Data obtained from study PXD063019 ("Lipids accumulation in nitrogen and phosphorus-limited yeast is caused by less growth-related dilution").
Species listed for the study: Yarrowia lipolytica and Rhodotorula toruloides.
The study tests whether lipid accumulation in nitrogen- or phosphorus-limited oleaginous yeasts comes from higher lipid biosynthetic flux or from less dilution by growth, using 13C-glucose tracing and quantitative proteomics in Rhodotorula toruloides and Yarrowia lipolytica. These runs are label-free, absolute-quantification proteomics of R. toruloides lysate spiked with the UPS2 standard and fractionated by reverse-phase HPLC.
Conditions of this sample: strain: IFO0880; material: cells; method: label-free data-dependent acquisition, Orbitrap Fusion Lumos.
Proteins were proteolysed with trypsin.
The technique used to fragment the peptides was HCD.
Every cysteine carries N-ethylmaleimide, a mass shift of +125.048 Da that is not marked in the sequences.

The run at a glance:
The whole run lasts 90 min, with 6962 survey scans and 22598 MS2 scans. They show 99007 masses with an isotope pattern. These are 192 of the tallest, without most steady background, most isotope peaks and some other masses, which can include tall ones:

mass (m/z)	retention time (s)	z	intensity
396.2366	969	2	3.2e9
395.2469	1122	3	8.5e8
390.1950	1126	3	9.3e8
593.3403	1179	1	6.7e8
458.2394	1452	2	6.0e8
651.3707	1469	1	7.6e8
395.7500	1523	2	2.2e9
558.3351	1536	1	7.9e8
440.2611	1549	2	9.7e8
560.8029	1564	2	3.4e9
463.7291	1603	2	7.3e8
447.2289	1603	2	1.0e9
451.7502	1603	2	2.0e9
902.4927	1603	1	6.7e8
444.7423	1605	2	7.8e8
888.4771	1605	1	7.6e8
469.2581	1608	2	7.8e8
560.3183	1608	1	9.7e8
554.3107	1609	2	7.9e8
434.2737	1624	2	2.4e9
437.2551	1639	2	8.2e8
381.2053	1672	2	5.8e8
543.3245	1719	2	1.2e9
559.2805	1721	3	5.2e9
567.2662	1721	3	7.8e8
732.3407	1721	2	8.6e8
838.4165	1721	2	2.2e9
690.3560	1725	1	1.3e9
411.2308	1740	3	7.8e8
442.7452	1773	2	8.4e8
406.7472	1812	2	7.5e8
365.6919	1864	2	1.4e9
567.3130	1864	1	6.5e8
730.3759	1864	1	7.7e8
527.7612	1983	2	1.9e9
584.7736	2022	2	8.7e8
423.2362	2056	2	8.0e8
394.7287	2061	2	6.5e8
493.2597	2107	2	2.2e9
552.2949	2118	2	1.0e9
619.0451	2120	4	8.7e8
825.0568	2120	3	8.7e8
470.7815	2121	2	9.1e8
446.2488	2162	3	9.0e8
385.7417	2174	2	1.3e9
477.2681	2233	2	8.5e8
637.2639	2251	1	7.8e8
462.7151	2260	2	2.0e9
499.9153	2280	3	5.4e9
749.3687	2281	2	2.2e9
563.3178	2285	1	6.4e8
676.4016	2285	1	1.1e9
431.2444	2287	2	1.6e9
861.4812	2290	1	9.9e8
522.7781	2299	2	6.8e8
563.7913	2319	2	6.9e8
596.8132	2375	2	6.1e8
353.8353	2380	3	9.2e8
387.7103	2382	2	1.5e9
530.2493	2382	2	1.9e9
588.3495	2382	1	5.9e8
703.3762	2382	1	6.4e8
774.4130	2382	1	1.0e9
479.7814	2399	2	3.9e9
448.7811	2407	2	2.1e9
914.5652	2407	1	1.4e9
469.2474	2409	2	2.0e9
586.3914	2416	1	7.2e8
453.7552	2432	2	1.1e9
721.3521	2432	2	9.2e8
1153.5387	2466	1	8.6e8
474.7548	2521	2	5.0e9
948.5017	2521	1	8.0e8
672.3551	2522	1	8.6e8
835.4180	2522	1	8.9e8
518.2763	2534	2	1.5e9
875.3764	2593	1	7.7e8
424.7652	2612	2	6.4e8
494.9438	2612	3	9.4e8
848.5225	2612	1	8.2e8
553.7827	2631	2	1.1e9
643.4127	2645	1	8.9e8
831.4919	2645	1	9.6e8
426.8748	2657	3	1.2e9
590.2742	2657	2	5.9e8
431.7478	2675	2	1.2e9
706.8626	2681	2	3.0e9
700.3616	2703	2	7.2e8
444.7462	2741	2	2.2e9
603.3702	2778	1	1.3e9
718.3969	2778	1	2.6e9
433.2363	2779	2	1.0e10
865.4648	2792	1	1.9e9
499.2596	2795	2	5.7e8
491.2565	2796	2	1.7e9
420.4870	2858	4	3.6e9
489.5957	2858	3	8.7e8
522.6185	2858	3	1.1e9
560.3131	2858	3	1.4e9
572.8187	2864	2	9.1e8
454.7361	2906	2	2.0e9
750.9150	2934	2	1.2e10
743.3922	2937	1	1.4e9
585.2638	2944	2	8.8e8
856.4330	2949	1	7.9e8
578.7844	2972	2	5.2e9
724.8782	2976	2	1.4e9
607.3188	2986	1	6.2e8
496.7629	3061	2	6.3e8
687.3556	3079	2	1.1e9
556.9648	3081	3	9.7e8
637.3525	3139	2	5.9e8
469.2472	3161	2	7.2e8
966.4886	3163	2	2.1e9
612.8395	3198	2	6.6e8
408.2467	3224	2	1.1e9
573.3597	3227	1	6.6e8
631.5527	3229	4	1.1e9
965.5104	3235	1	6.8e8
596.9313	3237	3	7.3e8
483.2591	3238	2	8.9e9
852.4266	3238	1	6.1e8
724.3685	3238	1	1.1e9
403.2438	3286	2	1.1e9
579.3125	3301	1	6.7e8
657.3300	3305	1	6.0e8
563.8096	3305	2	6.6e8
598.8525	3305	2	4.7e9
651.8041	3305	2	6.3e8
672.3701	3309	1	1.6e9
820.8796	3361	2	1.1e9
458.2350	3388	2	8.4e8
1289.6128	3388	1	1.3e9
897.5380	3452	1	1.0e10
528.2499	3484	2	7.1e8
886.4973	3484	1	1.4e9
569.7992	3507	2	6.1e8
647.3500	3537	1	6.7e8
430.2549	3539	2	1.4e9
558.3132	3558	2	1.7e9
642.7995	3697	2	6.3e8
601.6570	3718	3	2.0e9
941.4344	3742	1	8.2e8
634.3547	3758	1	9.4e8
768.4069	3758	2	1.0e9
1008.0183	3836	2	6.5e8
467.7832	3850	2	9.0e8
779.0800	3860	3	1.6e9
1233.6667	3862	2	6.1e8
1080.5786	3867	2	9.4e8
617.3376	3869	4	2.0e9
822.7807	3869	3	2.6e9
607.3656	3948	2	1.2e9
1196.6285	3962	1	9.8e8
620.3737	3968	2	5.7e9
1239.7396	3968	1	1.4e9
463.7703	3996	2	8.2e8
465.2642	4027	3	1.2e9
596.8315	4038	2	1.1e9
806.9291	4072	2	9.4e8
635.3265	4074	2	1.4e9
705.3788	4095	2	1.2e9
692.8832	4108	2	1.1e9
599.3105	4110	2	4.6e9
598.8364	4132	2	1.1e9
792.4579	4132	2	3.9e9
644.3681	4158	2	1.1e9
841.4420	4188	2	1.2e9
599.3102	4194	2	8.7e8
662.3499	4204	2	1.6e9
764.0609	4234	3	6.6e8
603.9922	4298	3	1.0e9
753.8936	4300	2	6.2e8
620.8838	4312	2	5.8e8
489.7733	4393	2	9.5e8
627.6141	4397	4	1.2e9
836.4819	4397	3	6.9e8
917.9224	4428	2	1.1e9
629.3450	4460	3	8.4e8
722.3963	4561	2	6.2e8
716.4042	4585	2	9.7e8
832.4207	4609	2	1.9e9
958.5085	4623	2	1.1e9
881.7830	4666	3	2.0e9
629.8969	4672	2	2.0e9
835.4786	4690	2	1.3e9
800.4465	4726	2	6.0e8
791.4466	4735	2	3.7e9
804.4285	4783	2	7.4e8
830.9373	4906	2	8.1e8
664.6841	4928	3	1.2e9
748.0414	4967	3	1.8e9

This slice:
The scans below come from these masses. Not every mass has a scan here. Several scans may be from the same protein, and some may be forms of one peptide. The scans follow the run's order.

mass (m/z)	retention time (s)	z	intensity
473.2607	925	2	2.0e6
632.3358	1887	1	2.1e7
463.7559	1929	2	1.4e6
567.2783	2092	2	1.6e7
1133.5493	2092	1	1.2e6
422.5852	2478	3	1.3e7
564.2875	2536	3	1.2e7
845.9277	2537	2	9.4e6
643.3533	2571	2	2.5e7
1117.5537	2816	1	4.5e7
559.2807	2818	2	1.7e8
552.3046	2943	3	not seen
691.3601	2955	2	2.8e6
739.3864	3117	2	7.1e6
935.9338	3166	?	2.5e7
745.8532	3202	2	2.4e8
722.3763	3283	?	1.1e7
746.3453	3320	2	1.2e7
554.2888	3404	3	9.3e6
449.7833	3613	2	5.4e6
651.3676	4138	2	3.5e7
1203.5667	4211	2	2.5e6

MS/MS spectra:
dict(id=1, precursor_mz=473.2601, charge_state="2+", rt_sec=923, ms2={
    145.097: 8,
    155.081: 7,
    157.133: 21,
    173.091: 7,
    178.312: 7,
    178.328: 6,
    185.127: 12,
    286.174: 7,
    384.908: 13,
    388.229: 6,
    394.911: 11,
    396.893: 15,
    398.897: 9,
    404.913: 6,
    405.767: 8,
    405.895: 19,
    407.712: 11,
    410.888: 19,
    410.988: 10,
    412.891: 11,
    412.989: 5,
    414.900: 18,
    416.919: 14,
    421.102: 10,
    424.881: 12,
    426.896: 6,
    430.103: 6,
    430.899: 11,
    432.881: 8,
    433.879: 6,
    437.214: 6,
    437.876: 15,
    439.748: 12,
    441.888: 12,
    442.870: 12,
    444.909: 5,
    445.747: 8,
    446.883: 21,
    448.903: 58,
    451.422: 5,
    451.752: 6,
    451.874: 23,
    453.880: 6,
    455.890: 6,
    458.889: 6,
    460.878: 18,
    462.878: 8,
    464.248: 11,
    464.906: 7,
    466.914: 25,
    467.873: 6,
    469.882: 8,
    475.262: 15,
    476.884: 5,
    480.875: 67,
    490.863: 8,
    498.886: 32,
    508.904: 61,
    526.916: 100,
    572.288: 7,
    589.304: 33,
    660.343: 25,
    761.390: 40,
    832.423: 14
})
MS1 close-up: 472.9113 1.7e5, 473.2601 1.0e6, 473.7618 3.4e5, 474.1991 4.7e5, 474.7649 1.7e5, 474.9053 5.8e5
Peptide candidates:
* LATANSAAAR [highly likely, 90%]
Annotation: 157.133 a2; 185.127 b2; 286.174 b3; 388.229 y4; 407.712 y9-H2O 2+; 464.248 p-H2O 2+; 475.262 y5; 572.288 y6-NH3; 589.304 y6; 660.343 y7; 761.390 y8; 832.423 y9

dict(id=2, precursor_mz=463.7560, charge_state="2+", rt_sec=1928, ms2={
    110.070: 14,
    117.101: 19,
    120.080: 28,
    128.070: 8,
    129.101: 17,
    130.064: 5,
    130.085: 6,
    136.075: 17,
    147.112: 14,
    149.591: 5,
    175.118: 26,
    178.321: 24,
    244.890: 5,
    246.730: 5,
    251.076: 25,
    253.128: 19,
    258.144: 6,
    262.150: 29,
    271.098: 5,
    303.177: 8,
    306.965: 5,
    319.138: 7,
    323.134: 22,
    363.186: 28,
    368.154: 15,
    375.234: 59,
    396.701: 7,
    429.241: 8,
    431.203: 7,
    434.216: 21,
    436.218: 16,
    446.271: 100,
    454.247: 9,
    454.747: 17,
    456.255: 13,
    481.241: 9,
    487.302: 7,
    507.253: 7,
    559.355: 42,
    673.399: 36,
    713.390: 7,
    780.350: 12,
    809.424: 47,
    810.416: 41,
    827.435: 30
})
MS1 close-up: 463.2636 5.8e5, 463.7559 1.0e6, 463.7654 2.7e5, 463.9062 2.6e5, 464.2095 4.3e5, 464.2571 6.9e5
Peptide candidates:
* VN(-nh3)GNLALSR [more likely than not, 65%]
* VNGN(-nh3)LALSR [less likely, 10%]
* none of these [less likely, 25%]
Too few site-determining ions to place the modification firmly.
Annotation (top candidate): 175.118 y1; 262.150 y2; 368.154 b4; 375.234 y3; 429.241 y4-NH3; 446.271 y4; 454.747 p-H2O 2+; 481.241 b5; 559.355 y5; 673.399 y6; 713.390 y7-NH3; 809.424 y8-H2O; 810.416 y8-NH3; 827.435 y8

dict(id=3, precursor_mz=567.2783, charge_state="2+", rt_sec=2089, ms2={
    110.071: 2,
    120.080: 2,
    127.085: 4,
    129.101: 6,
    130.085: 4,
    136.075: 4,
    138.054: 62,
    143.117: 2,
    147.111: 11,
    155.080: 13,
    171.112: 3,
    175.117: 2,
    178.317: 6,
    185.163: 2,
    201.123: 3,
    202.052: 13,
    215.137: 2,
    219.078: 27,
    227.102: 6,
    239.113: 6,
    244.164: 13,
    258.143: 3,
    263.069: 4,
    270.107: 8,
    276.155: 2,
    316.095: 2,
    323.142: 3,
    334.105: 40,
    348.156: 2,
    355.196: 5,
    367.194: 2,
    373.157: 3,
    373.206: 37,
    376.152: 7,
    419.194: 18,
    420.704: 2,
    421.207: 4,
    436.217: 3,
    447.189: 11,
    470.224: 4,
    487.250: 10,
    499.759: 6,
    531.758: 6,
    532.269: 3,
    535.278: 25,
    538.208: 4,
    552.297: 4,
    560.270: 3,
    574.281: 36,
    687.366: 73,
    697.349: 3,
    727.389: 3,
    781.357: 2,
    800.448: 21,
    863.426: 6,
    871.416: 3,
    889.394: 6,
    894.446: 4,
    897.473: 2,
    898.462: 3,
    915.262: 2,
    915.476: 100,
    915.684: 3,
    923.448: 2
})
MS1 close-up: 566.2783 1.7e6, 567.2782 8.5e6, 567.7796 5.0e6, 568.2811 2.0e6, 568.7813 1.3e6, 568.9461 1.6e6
Peptide candidates:
* AM(ox)DILSNPEK [almost certain, 99%]
Annotation: 129.101 y1-H2O; 130.085 y1-NH3; 147.111 y1; 155.080 b2-CH4SO; 201.123 int. LS; 219.078 b2; 227.102 int. PE; 258.143 y2-H2O; 263.069 int. M(ox)D; 270.107 b3-CH4SO; 276.155 y2; 316.095 b3-H2O; 334.105 b3; 355.196 y3-H2O; 373.206 y3; 376.152 int. M(ox)DI; 419.194 a4; 447.189 b4; 470.224 y4-NH3; 487.250 y4; 499.759 y9-CH4SO 2+; 531.758 y9 2+; 535.278 p-CH4SO 2+; 560.270 b5; 574.281 y5; 687.366 y6; 697.349 b7-CH4SO; 800.448 y7; 897.473 y8-H2O; 915.476 y8; 923.448 b9-CH4SO

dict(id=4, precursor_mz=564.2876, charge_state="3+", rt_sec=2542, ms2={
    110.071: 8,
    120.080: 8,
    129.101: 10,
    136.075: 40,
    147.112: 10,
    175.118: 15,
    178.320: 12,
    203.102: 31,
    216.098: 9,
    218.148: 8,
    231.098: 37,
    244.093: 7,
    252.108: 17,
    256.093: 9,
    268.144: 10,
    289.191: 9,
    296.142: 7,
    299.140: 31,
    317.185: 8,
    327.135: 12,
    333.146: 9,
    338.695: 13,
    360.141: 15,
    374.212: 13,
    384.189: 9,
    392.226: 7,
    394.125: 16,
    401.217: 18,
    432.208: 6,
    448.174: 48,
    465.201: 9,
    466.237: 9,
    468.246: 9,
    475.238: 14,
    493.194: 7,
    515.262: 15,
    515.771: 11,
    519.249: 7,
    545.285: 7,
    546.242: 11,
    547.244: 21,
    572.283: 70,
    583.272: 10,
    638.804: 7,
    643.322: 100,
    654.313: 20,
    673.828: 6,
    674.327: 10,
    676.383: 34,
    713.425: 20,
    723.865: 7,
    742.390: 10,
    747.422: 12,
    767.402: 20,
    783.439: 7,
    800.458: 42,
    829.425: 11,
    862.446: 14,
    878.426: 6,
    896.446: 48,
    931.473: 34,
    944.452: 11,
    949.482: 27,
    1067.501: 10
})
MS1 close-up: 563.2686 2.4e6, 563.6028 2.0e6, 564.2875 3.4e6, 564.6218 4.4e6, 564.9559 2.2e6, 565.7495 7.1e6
Peptide candidates:
* HNPTILADSVAGNPER [almost certain, 99%]
Annotation: 110.071 imm H; 175.118 y1; 252.108 b2; 338.695 b6 2+; 374.212 b7 2+; 384.189 y3-NH3; 401.217 y3; 466.237 b9-H2O 2+; 515.262 y4; 515.771 b10-H2O 2+; 545.285 b5-H2O; 572.283 y5; 643.322 y6; 676.383 b6; 742.390 y7; 747.422 b7; 829.425 y8; 862.446 b8; 931.473 b9-H2O; 944.452 y9; 949.482 b9

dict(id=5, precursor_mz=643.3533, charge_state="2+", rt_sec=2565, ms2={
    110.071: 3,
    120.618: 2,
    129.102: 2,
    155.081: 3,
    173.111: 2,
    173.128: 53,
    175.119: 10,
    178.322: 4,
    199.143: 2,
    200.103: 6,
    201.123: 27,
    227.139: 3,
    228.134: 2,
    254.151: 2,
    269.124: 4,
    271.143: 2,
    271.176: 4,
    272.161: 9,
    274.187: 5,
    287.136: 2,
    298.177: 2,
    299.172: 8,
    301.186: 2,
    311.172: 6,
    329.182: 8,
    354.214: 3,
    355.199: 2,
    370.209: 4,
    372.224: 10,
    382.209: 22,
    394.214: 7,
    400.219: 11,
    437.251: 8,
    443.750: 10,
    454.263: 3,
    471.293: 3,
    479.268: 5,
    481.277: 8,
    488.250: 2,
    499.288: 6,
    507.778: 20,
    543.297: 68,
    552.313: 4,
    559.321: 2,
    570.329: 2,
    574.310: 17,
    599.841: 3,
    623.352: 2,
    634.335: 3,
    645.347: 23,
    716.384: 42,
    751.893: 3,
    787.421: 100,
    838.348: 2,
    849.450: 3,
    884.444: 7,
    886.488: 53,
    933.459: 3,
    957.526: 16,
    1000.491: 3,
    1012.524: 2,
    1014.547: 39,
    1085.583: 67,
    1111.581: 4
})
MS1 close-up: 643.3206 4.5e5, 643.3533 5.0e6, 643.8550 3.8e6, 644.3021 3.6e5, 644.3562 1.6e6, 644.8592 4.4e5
Peptide candidates:
* GLGASLAHLYQR [highly likely, 85%]
* none of these [less likely, 15%]
Annotation: 110.071 imm H; 175.119 y1; 228.134 b3; 254.151 int. ASL-H2O; 271.176 a4; 272.161 int. ASL; 299.172 b4; 329.182 int. LGAS; 394.214 y6 2+; 471.293 a6; 481.277 b6-H2O; 499.288 b6; 552.313 b7-H2O; 570.329 b7; 716.384 y5; 787.421 y6; 1111.581 b11

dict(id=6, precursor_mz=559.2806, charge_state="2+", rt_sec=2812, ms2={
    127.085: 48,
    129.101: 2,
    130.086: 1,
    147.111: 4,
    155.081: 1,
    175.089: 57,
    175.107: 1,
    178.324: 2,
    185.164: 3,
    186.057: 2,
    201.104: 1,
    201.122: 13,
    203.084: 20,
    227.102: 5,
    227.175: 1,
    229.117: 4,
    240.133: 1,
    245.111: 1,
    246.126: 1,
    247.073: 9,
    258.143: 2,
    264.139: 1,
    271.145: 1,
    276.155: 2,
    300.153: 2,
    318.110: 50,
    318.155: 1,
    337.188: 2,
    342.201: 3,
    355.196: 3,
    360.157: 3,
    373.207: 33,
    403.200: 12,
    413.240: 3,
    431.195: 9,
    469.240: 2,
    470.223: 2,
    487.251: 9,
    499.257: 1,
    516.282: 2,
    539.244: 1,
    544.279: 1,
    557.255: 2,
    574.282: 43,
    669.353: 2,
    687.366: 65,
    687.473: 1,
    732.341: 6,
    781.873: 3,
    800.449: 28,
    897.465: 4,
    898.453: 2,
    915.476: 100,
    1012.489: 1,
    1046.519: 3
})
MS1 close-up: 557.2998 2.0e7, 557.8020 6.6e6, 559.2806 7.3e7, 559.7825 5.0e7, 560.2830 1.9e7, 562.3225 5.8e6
Against scan 3, the neutral mass is about 16.00 Da lighter. Shared peaks include that scan's y1, y2, y3, y4, y5, y6, y7 and y8. Shifted by that mass: scan 3's b2 to 203.084, b3 to 318.110, b4 to 431.195, b5 to 544.279.
Peptide candidates:
* AMDILSNPEK [almost certain, 99%]
Annotation: 129.101 y1-H2O; 130.086 y1-NH3; 147.111 y1; 175.089 a2; 201.122 int. LS; 203.084 b2; 227.102 int. PE; 227.175 int. IL; 229.117 int. DI; 247.073 int. MD; 258.143 y2-H2O; 276.155 y2; 318.110 b3; 342.201 int. DIL; 355.196 y3-H2O; 360.157 int. MDI; 373.207 y3; 403.200 a4; 431.195 b4; 469.240 y4-H2O; 470.223 y4-NH3; 487.251 y4; 516.282 a5; 544.279 b5; 557.255 y5-NH3; 574.282 y5; 669.353 y6-H2O; 687.366 y6; 800.449 y7; 897.465 y8-H2O; 898.453 y8-NH3; 915.476 y8; 1046.519 y9

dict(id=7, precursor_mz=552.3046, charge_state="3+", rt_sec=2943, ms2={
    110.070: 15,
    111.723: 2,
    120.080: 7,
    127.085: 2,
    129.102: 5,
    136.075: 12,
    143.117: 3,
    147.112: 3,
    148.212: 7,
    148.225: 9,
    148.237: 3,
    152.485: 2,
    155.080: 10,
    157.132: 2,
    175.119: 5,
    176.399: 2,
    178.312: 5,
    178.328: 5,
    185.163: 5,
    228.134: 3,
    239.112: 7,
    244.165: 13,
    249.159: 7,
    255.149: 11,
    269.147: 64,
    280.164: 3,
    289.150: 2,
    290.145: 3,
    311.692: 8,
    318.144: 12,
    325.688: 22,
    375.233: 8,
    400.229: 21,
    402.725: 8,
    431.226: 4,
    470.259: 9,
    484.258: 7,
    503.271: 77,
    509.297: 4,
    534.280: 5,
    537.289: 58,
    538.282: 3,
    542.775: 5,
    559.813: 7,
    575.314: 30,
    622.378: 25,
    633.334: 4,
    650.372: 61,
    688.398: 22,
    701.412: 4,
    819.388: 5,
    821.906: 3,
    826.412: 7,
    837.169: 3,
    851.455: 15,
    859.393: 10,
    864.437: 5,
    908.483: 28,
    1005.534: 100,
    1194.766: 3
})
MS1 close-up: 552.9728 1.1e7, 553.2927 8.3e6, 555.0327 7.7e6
Peptide candidates:
* RTAAHLPGYLAESLR [almost certain, 99%]
Annotation: 110.070 imm H; 127.085 int. PG-CO; 136.075 imm Y; 155.080 int. PG; 175.119 y1; 269.147 b5 2+; 318.144 int. PGY; 325.688 b6 2+; 375.233 y3; 400.229 b4; 402.725 b8 2+; 431.226 int. LPGY; 484.258 b9 2+; 503.271 y9 2+; 509.297 a5; 537.289 b5; 559.813 y10 2+; 575.314 y5; 622.378 a6; 650.372 b6; 688.398 y6; 851.455 y7; 908.483 y8; 1005.534 y9

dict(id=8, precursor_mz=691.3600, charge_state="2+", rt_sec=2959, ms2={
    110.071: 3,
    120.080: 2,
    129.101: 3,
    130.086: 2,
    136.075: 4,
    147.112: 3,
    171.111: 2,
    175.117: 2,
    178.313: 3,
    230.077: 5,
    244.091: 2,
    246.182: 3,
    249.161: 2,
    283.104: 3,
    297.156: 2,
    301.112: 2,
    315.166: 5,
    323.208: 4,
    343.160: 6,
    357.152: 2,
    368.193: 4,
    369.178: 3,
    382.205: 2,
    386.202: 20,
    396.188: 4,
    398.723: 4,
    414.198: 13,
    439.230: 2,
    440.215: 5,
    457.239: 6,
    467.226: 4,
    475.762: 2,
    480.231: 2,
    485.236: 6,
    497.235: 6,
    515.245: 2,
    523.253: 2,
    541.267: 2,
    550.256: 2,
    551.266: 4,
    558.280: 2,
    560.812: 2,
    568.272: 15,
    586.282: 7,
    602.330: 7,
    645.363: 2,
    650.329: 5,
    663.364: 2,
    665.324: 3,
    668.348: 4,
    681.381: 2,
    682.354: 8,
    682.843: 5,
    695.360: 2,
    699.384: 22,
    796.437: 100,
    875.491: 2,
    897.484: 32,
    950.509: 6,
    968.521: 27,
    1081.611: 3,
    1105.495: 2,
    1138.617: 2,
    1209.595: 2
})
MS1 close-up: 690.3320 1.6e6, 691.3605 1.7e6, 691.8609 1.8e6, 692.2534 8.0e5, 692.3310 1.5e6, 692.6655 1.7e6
Peptide candidates:
* AN(deam)GGLATPPPGMAVK [almost certain, 98%]
Annotation: 129.101 y1-H2O; 130.086 y1-NH3; 147.112 y1; 171.111 int. GL; 230.077 int. N(deam)GG; 244.091 b3; 246.182 y2; 283.104 b4-H2O; 301.112 b4; 343.160 int. N(deam)GGL; 386.202 a5; 396.188 b5-H2O; 398.723 y8 2+; 414.198 b5; 457.239 a6; 467.226 b6-H2O; 475.762 y10-H2O 2+; 485.236 b6; 551.266 int. PPPGMA; 560.812 y12-H2O 2+; 568.272 b7-H2O; 586.282 b7; 602.330 y6; 665.324 b8-H2O; 682.354 p-H2O 2+; 682.843 p-NH3 2+; 699.384 y7; 796.437 y8; 897.484 y9; 950.509 y10-H2O; 968.521 y10; 1081.611 y11; 1138.617 y12

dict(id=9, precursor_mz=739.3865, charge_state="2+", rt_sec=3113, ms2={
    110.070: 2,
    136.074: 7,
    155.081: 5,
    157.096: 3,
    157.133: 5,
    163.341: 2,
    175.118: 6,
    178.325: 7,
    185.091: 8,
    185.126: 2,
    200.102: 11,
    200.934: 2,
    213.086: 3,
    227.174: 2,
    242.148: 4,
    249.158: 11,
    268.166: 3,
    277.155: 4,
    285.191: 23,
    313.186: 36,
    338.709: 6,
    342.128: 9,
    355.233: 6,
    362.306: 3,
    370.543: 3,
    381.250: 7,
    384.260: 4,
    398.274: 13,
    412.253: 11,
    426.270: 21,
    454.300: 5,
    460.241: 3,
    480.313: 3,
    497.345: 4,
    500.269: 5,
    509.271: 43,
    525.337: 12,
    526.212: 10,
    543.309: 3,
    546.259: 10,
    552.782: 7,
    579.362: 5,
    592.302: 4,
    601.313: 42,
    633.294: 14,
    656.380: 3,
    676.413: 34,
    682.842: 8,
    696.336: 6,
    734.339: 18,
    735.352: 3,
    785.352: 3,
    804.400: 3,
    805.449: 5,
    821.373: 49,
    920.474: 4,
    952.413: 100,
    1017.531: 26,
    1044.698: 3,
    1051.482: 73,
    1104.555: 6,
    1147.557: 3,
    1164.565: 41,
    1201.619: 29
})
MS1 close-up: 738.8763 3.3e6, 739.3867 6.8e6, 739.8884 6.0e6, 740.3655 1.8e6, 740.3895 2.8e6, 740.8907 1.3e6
Peptide candidates:
* LYPSPDEPPPPIR [almost certain, 99%]
Annotation: 136.074 imm Y; 175.118 y1; 249.158 a2; 277.155 b2; 338.709 y6 2+; 342.128 int. PDE; 500.269 y9-H2O 2+; 509.271 y9 2+; 526.212 int. PSPDE; 552.782 y10 2+; 579.362 y5; 592.302 y11-H2O 2+; 601.313 y11 2+; 676.413 y6; 682.842 y12 2+; 805.449 y7; 920.474 y8; 1017.531 y9; 1104.555 y10; 1201.619 y11

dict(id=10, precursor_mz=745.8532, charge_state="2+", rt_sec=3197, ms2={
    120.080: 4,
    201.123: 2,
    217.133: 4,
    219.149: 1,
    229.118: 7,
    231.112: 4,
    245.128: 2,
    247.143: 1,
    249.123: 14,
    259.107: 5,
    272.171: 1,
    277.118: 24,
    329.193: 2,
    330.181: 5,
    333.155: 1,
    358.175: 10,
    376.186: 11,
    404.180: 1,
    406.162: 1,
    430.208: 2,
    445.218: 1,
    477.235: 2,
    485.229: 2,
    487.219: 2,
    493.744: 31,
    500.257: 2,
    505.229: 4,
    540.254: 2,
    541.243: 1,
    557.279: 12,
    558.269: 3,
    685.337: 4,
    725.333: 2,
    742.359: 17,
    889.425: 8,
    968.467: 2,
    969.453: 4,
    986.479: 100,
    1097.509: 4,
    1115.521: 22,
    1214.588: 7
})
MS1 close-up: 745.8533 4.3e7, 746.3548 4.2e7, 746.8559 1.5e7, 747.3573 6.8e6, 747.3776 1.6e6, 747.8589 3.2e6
Peptide candidates:
* EFVEPFGQGGNGPR [almost certain, 99%]
Annotation: 120.080 imm F; 201.123 int. VE-CO; 217.133 int. PF-CO; 219.149 int. FV-CO; 229.118 int. VE; 245.128 int. PF; 247.143 int. FV; 249.123 a2; 259.107 b2-H2O; 272.171 y2; 277.118 b2; 329.193 y3; 333.155 int. FGQ; 358.175 b3-H2O; 376.186 b3; 430.208 int. PFGQ; 445.218 y9 2+; 477.235 a4; 485.229 y10-NH3 2+; 487.219 b4-H2O; 493.744 y10 2+; 500.257 y5; 505.229 b4; 540.254 y6-NH3; 557.279 y6; 558.269 y11 2+; 685.337 y7; 725.333 y8-NH3; 742.359 y8; 889.425 y9; 969.453 y10-NH3; 986.479 y10; 1097.509 y11-H2O; 1115.521 y11; 1214.588 y12

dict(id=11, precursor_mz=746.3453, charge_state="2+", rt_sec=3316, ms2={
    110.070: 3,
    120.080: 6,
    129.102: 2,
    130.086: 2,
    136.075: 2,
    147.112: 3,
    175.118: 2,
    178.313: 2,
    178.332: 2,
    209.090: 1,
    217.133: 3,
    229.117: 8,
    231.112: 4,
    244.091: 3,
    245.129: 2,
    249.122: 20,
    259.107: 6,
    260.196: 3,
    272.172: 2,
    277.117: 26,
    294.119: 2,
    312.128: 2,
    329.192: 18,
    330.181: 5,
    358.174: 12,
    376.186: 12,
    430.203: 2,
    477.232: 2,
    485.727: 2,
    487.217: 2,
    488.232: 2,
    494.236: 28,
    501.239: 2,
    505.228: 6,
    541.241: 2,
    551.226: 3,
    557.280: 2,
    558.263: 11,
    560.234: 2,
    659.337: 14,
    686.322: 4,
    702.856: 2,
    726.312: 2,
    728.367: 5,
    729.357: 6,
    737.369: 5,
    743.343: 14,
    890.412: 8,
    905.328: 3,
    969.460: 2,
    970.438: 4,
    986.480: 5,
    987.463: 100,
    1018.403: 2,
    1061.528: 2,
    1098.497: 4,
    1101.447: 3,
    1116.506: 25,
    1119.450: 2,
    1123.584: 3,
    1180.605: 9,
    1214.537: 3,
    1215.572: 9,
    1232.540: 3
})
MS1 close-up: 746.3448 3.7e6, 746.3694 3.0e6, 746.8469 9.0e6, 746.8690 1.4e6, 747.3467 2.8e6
Compared with scan 10, the neutral mass is about 0.98 Da heavier. The peaks in common include scan 10's b2, b3, b4, y2 and y3. Moved by the same mass: scan 10's y5 to 501.239, y6 to 558.263, y7 to 686.322, y8 to 743.343, y9 to 890.412.
Peptide candidates:
* EFVEPFGQGGN(deam)GPR [almost certain, 98%]
Annotation: 120.080 imm F; 175.118 y1; 217.133 int. PF-CO; 229.117 int. VE; 245.129 int. PF; 249.122 a2; 259.107 b2-H2O; 272.172 y2; 277.117 b2; 329.192 y3; 358.174 b3-H2O; 376.186 b3; 477.232 a4; 485.727 y10-NH3 2+; 487.217 b4-H2O; 494.236 y10 2+; 501.239 y5; 505.228 b4; 541.241 y6-NH3; 558.263 y6; 686.322 y7; 726.312 y8-NH3; 743.343 y8; 890.412 y9; 970.438 y10-NH3; 987.463 y10; 1098.497 y11-H2O; 1116.506 y11; 1215.572 y12

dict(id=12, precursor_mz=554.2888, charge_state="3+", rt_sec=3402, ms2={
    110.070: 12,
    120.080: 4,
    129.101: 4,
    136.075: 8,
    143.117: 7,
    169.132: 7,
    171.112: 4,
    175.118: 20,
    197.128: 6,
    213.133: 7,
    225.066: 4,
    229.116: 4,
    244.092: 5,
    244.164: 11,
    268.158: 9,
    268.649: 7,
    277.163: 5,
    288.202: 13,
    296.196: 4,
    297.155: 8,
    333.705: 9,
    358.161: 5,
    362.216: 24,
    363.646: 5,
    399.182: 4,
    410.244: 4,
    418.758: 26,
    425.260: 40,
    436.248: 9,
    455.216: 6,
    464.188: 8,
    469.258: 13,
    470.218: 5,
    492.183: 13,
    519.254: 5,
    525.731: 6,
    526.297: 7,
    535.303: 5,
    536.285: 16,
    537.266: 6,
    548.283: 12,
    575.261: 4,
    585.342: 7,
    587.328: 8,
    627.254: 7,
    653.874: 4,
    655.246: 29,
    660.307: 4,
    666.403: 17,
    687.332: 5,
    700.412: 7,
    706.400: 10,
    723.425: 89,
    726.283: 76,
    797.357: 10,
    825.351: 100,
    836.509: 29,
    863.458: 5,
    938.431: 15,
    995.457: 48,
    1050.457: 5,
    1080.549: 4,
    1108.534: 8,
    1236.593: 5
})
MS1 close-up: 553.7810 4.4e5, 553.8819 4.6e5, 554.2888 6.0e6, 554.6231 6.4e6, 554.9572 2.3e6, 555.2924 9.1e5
Peptide candidates:
* (pyro)-EQDHYAVLGLQHLR [more likely than not, 75%]
* none of these [less likely, 25%]
Annotation: 110.070 imm H; 136.075 imm Y; 143.117 int. AV-CO; 171.112 int. AV; 175.118 y1; 213.133 y3 2+; 244.092 int. QD; 268.649 y4-NH3 2+; 277.163 y4 2+; 288.202 y2; 333.705 y5 2+; 362.216 y6 2+; 363.646 b6 2+; 410.244 y7-NH3 2+; 418.758 y7 2+; 425.260 y3; 436.248 y11 3+; 464.188 a4; 492.183 b4; 548.283 p-H2O 3+; 585.342 y10 2+; 627.254 a5; 653.874 y11 2+; 655.246 b5; 666.403 y5; 687.332 b12 2+; 706.400 y6-NH3; 723.425 y6; 726.283 b6; 797.357 a7; 825.351 b7; 836.509 y7; 938.431 b8; 995.457 b9; 1080.549 a10; 1108.534 b10; 1236.593 b11

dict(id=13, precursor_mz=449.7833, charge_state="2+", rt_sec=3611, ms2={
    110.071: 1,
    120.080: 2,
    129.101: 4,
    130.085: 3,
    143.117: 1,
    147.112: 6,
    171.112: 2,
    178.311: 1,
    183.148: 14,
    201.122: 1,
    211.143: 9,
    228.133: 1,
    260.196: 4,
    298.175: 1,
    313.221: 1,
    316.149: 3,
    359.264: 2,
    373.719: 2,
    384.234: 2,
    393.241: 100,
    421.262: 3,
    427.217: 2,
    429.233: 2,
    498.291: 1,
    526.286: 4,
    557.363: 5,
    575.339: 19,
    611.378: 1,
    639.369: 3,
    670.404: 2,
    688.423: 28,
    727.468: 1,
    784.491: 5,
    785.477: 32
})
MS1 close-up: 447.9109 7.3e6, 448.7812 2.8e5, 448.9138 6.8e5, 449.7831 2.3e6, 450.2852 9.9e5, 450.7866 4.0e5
Peptide candidates:
* LPLSEVLK [almost certain, 99%]
Annotation: 129.101 y1-H2O; 130.085 y1-NH3; 147.112 y1; 183.148 a2; 201.122 int. LS; 211.143 b2; 260.196 y2; 298.175 int. PLS; 316.149 int. SEV; 359.264 y3; 384.234 y7-H2O 2+; 393.241 y7 2+; 427.217 int. PLSE; 429.233 int. LSEV; 526.286 int. PLSEV; 575.339 y5; 611.378 a6; 639.369 b6; 688.423 y6; 785.477 y7

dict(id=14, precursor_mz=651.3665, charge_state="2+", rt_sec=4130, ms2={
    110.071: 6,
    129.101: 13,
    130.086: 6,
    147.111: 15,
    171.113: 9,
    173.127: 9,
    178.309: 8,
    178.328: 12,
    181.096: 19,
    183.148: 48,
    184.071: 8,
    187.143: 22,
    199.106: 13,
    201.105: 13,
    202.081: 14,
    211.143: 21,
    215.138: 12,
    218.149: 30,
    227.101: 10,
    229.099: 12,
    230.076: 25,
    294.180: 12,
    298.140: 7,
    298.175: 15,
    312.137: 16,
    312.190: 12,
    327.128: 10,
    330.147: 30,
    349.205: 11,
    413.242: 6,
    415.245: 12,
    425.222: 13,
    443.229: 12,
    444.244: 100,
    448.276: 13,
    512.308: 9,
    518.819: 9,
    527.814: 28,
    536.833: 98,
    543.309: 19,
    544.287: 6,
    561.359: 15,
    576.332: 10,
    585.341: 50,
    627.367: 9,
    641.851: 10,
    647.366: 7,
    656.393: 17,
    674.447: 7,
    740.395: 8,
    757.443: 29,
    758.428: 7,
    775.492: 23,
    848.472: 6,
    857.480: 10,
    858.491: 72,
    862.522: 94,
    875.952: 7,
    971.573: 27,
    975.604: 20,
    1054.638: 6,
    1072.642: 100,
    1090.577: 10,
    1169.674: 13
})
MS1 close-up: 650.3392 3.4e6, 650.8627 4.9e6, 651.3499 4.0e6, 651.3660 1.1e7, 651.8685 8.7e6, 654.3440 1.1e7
Peptide candidates:
* NDPISTLIVTTK [almost certain, 99%]
Annotation: 129.101 y1-H2O; 130.086 y1-NH3; 147.111 y1; 202.081 a2; 230.076 b2; 298.175 int. PIS; 327.128 b3; 349.205 y3; 448.276 y4; 512.308 int. PISTL; 536.833 y10 2+; 561.359 y5; 585.341 y11-H2O 2+; 674.447 y6; 775.492 y7; 862.522 y8; 975.604 y9; 1054.638 y10-H2O; 1169.674 y11-H2O
Probable co-eluting peptide: MPTITTLVPEAK, 2+, precursor 650.86. Ions: 218.149 y2; 229.099 b2; 330.147 b3; 443.229 b4; 444.244 y4; 543.309 y5; 656.393 y6; 757.443 y7; 857.480 b8; 858.491 y8; 971.573 y9

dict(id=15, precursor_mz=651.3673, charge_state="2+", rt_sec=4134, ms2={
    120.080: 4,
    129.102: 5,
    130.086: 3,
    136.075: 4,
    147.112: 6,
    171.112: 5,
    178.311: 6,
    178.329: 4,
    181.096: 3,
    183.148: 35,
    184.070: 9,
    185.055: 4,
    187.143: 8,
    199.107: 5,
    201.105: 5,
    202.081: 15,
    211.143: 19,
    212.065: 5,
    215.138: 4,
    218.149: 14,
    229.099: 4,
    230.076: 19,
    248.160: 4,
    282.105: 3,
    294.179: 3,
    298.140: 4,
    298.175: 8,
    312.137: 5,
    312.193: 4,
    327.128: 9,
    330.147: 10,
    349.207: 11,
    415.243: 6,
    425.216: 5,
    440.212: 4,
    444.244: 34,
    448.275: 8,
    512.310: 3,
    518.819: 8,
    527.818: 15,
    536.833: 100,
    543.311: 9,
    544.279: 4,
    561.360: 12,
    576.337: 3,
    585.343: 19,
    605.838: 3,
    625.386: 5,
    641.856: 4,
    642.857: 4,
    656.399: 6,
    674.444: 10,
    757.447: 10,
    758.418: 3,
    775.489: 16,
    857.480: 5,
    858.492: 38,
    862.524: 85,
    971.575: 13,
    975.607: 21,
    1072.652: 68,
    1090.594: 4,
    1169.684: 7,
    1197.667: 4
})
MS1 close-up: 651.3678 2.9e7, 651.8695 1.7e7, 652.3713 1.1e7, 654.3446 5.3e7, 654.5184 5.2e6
Same precursor as scan 14 and at about the same time. Recurring here: scan 14's y3, y4, y5, y6, y7, y8, y9 and y10 2+.
Peptide candidates:
* NDPISTLIVTTK [almost certain, 99%]
Annotation: 129.102 y1-H2O; 130.086 y1-NH3; 147.112 y1; 183.148 int. PI-CO; 187.143 int. TL-CO; 202.081 a2; 211.143 int. PI; 212.065 b2-H2O; 215.138 int. TL; 230.076 b2; 248.160 y2; 298.175 int. PIS; 327.128 b3; 349.207 y3; 440.212 b4; 448.275 y4; 512.310 int. PISTL; 536.833 y10 2+; 561.360 y5; 585.343 y11-H2O 2+; 625.386 int. PISTLI; 642.857 p-NH3 2+; 674.444 y6; 775.489 y7; 862.524 y8; 975.607 y9; 1072.652 y10; 1169.684 y11-H2O

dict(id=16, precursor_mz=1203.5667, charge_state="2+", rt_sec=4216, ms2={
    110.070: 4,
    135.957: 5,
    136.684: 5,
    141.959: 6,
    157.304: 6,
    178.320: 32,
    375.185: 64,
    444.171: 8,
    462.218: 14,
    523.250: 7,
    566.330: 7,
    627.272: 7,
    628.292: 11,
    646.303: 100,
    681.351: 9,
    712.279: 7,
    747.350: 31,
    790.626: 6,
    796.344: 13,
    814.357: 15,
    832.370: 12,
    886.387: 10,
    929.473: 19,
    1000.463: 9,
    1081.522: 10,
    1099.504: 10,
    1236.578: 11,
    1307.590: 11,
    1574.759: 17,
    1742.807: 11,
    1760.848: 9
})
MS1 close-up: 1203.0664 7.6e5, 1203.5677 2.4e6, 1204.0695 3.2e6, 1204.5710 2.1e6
Peptide candidates:
* QDAELSSTPAVAQVDFTPSSPTAS [highly likely, 90%]
Annotation: 375.185 y4; 444.171 b4; 462.218 y5; 566.330 int. PAVAQV; 627.272 b6-NH3; 628.292 y7-H2O; 646.303 y7; 747.350 y8; 814.357 b8-H2O; 832.370 b8; 1000.463 b10; 1081.522 b11-H2O; 1236.578 y12; 1307.590 y13; 1574.759 y16; 1742.807 b17-H2O; 1760.848 b17

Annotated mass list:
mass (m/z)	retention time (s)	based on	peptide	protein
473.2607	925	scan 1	LATANSAAAR	Aurora kinase (A0A0K3CMU6)
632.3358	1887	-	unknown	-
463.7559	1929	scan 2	VN(-nh3)GNLALSR (uncertain)	protein-serine/threonine phosphatase (A0A2S9ZYL7), if the peptide is right
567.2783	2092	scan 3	AM(ox)DILSNPEK	Putative Zuotin (A0A0K3CP08)
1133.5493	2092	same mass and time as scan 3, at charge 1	AM(ox)DILSNPEK	Putative Zuotin (A0A0K3CP08)
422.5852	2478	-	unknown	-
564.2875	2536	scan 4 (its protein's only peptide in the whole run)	HNPTILADSVAGNPER	Phosphoesterase family-domain containing protein (A0A2T0A9Z1) (rests on one peptide)
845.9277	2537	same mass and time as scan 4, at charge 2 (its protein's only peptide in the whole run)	HNPTILADSVAGNPER	Phosphoesterase family-domain containing protein (A0A2T0A9Z1) (rests on one peptide)
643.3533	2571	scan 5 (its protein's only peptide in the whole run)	GLGASLAHLYQR	RHTO0S07e04610g1_1 (A0A061B020) (rests on one peptide)
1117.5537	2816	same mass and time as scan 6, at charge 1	AMDILSNPEK	Putative Zuotin (A0A0K3CP08)
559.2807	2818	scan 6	AMDILSNPEK	Putative Zuotin (A0A0K3CP08)
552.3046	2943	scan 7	RTAAHLPGYLAESLR	Proteophosphoglycan ppg4 (A0A0K3CK00)
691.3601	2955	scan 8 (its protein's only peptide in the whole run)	AN(deam)GGLATPPPGMAVK	Enhancer of polycomb-like protein (A0A0K3CJJ0) (rests on one peptide)
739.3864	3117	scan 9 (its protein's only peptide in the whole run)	LYPSPDEPPPPIR	BY PROTMAP: gi|342321017|gb|EGU12955.1| Proteophosphoglycan ppg4 [Rhodotorula glutinis ATCC 204091] (A0A0K3CBH1) (rests on one peptide)
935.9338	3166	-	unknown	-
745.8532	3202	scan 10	EFVEPFGQGGNGPR	protein-serine/threonine phosphatase (A0A2S9ZYL7)
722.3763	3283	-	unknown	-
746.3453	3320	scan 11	EFVEPFGQGGN(deam)GPR	protein-serine/threonine phosphatase (A0A2S9ZYL7)
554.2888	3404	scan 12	(pyro)-EQDHYAVLGLQHLR (uncertain)	Putative Zuotin (A0A0K3CP08), if the peptide is right
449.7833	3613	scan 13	LPLSEVLK	Aurora kinase (A0A0K3CMU6)
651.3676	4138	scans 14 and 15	NDPISTLIVTTK	BY PROTMAP: gi|342321004|gb|EGU12942.1| 2-dehydropantoate 2-reductase [Rhodotorula glutinis ATCC 204091] (A0A0K3CEW0)
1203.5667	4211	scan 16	QDAELSSTPAVAQVDFTPSSPTAS	Proteophosphoglycan ppg4 (A0A0K3CK00)

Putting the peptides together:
- Scans 1 and 13: 2 peptides of Aurora kinase (FGENESH: predicted gene_11.127, A0A0K3CMU6). These scans cover residues 81-90 and 469-476 of its 504 residues.
- Scans 7 and 16: 2 peptides of Proteophosphoglycan ppg4 (FGENESH: predicted gene_12.35, A0A0K3CK00). These scans cover residues 146-160 and 359-382 of its 449 residues.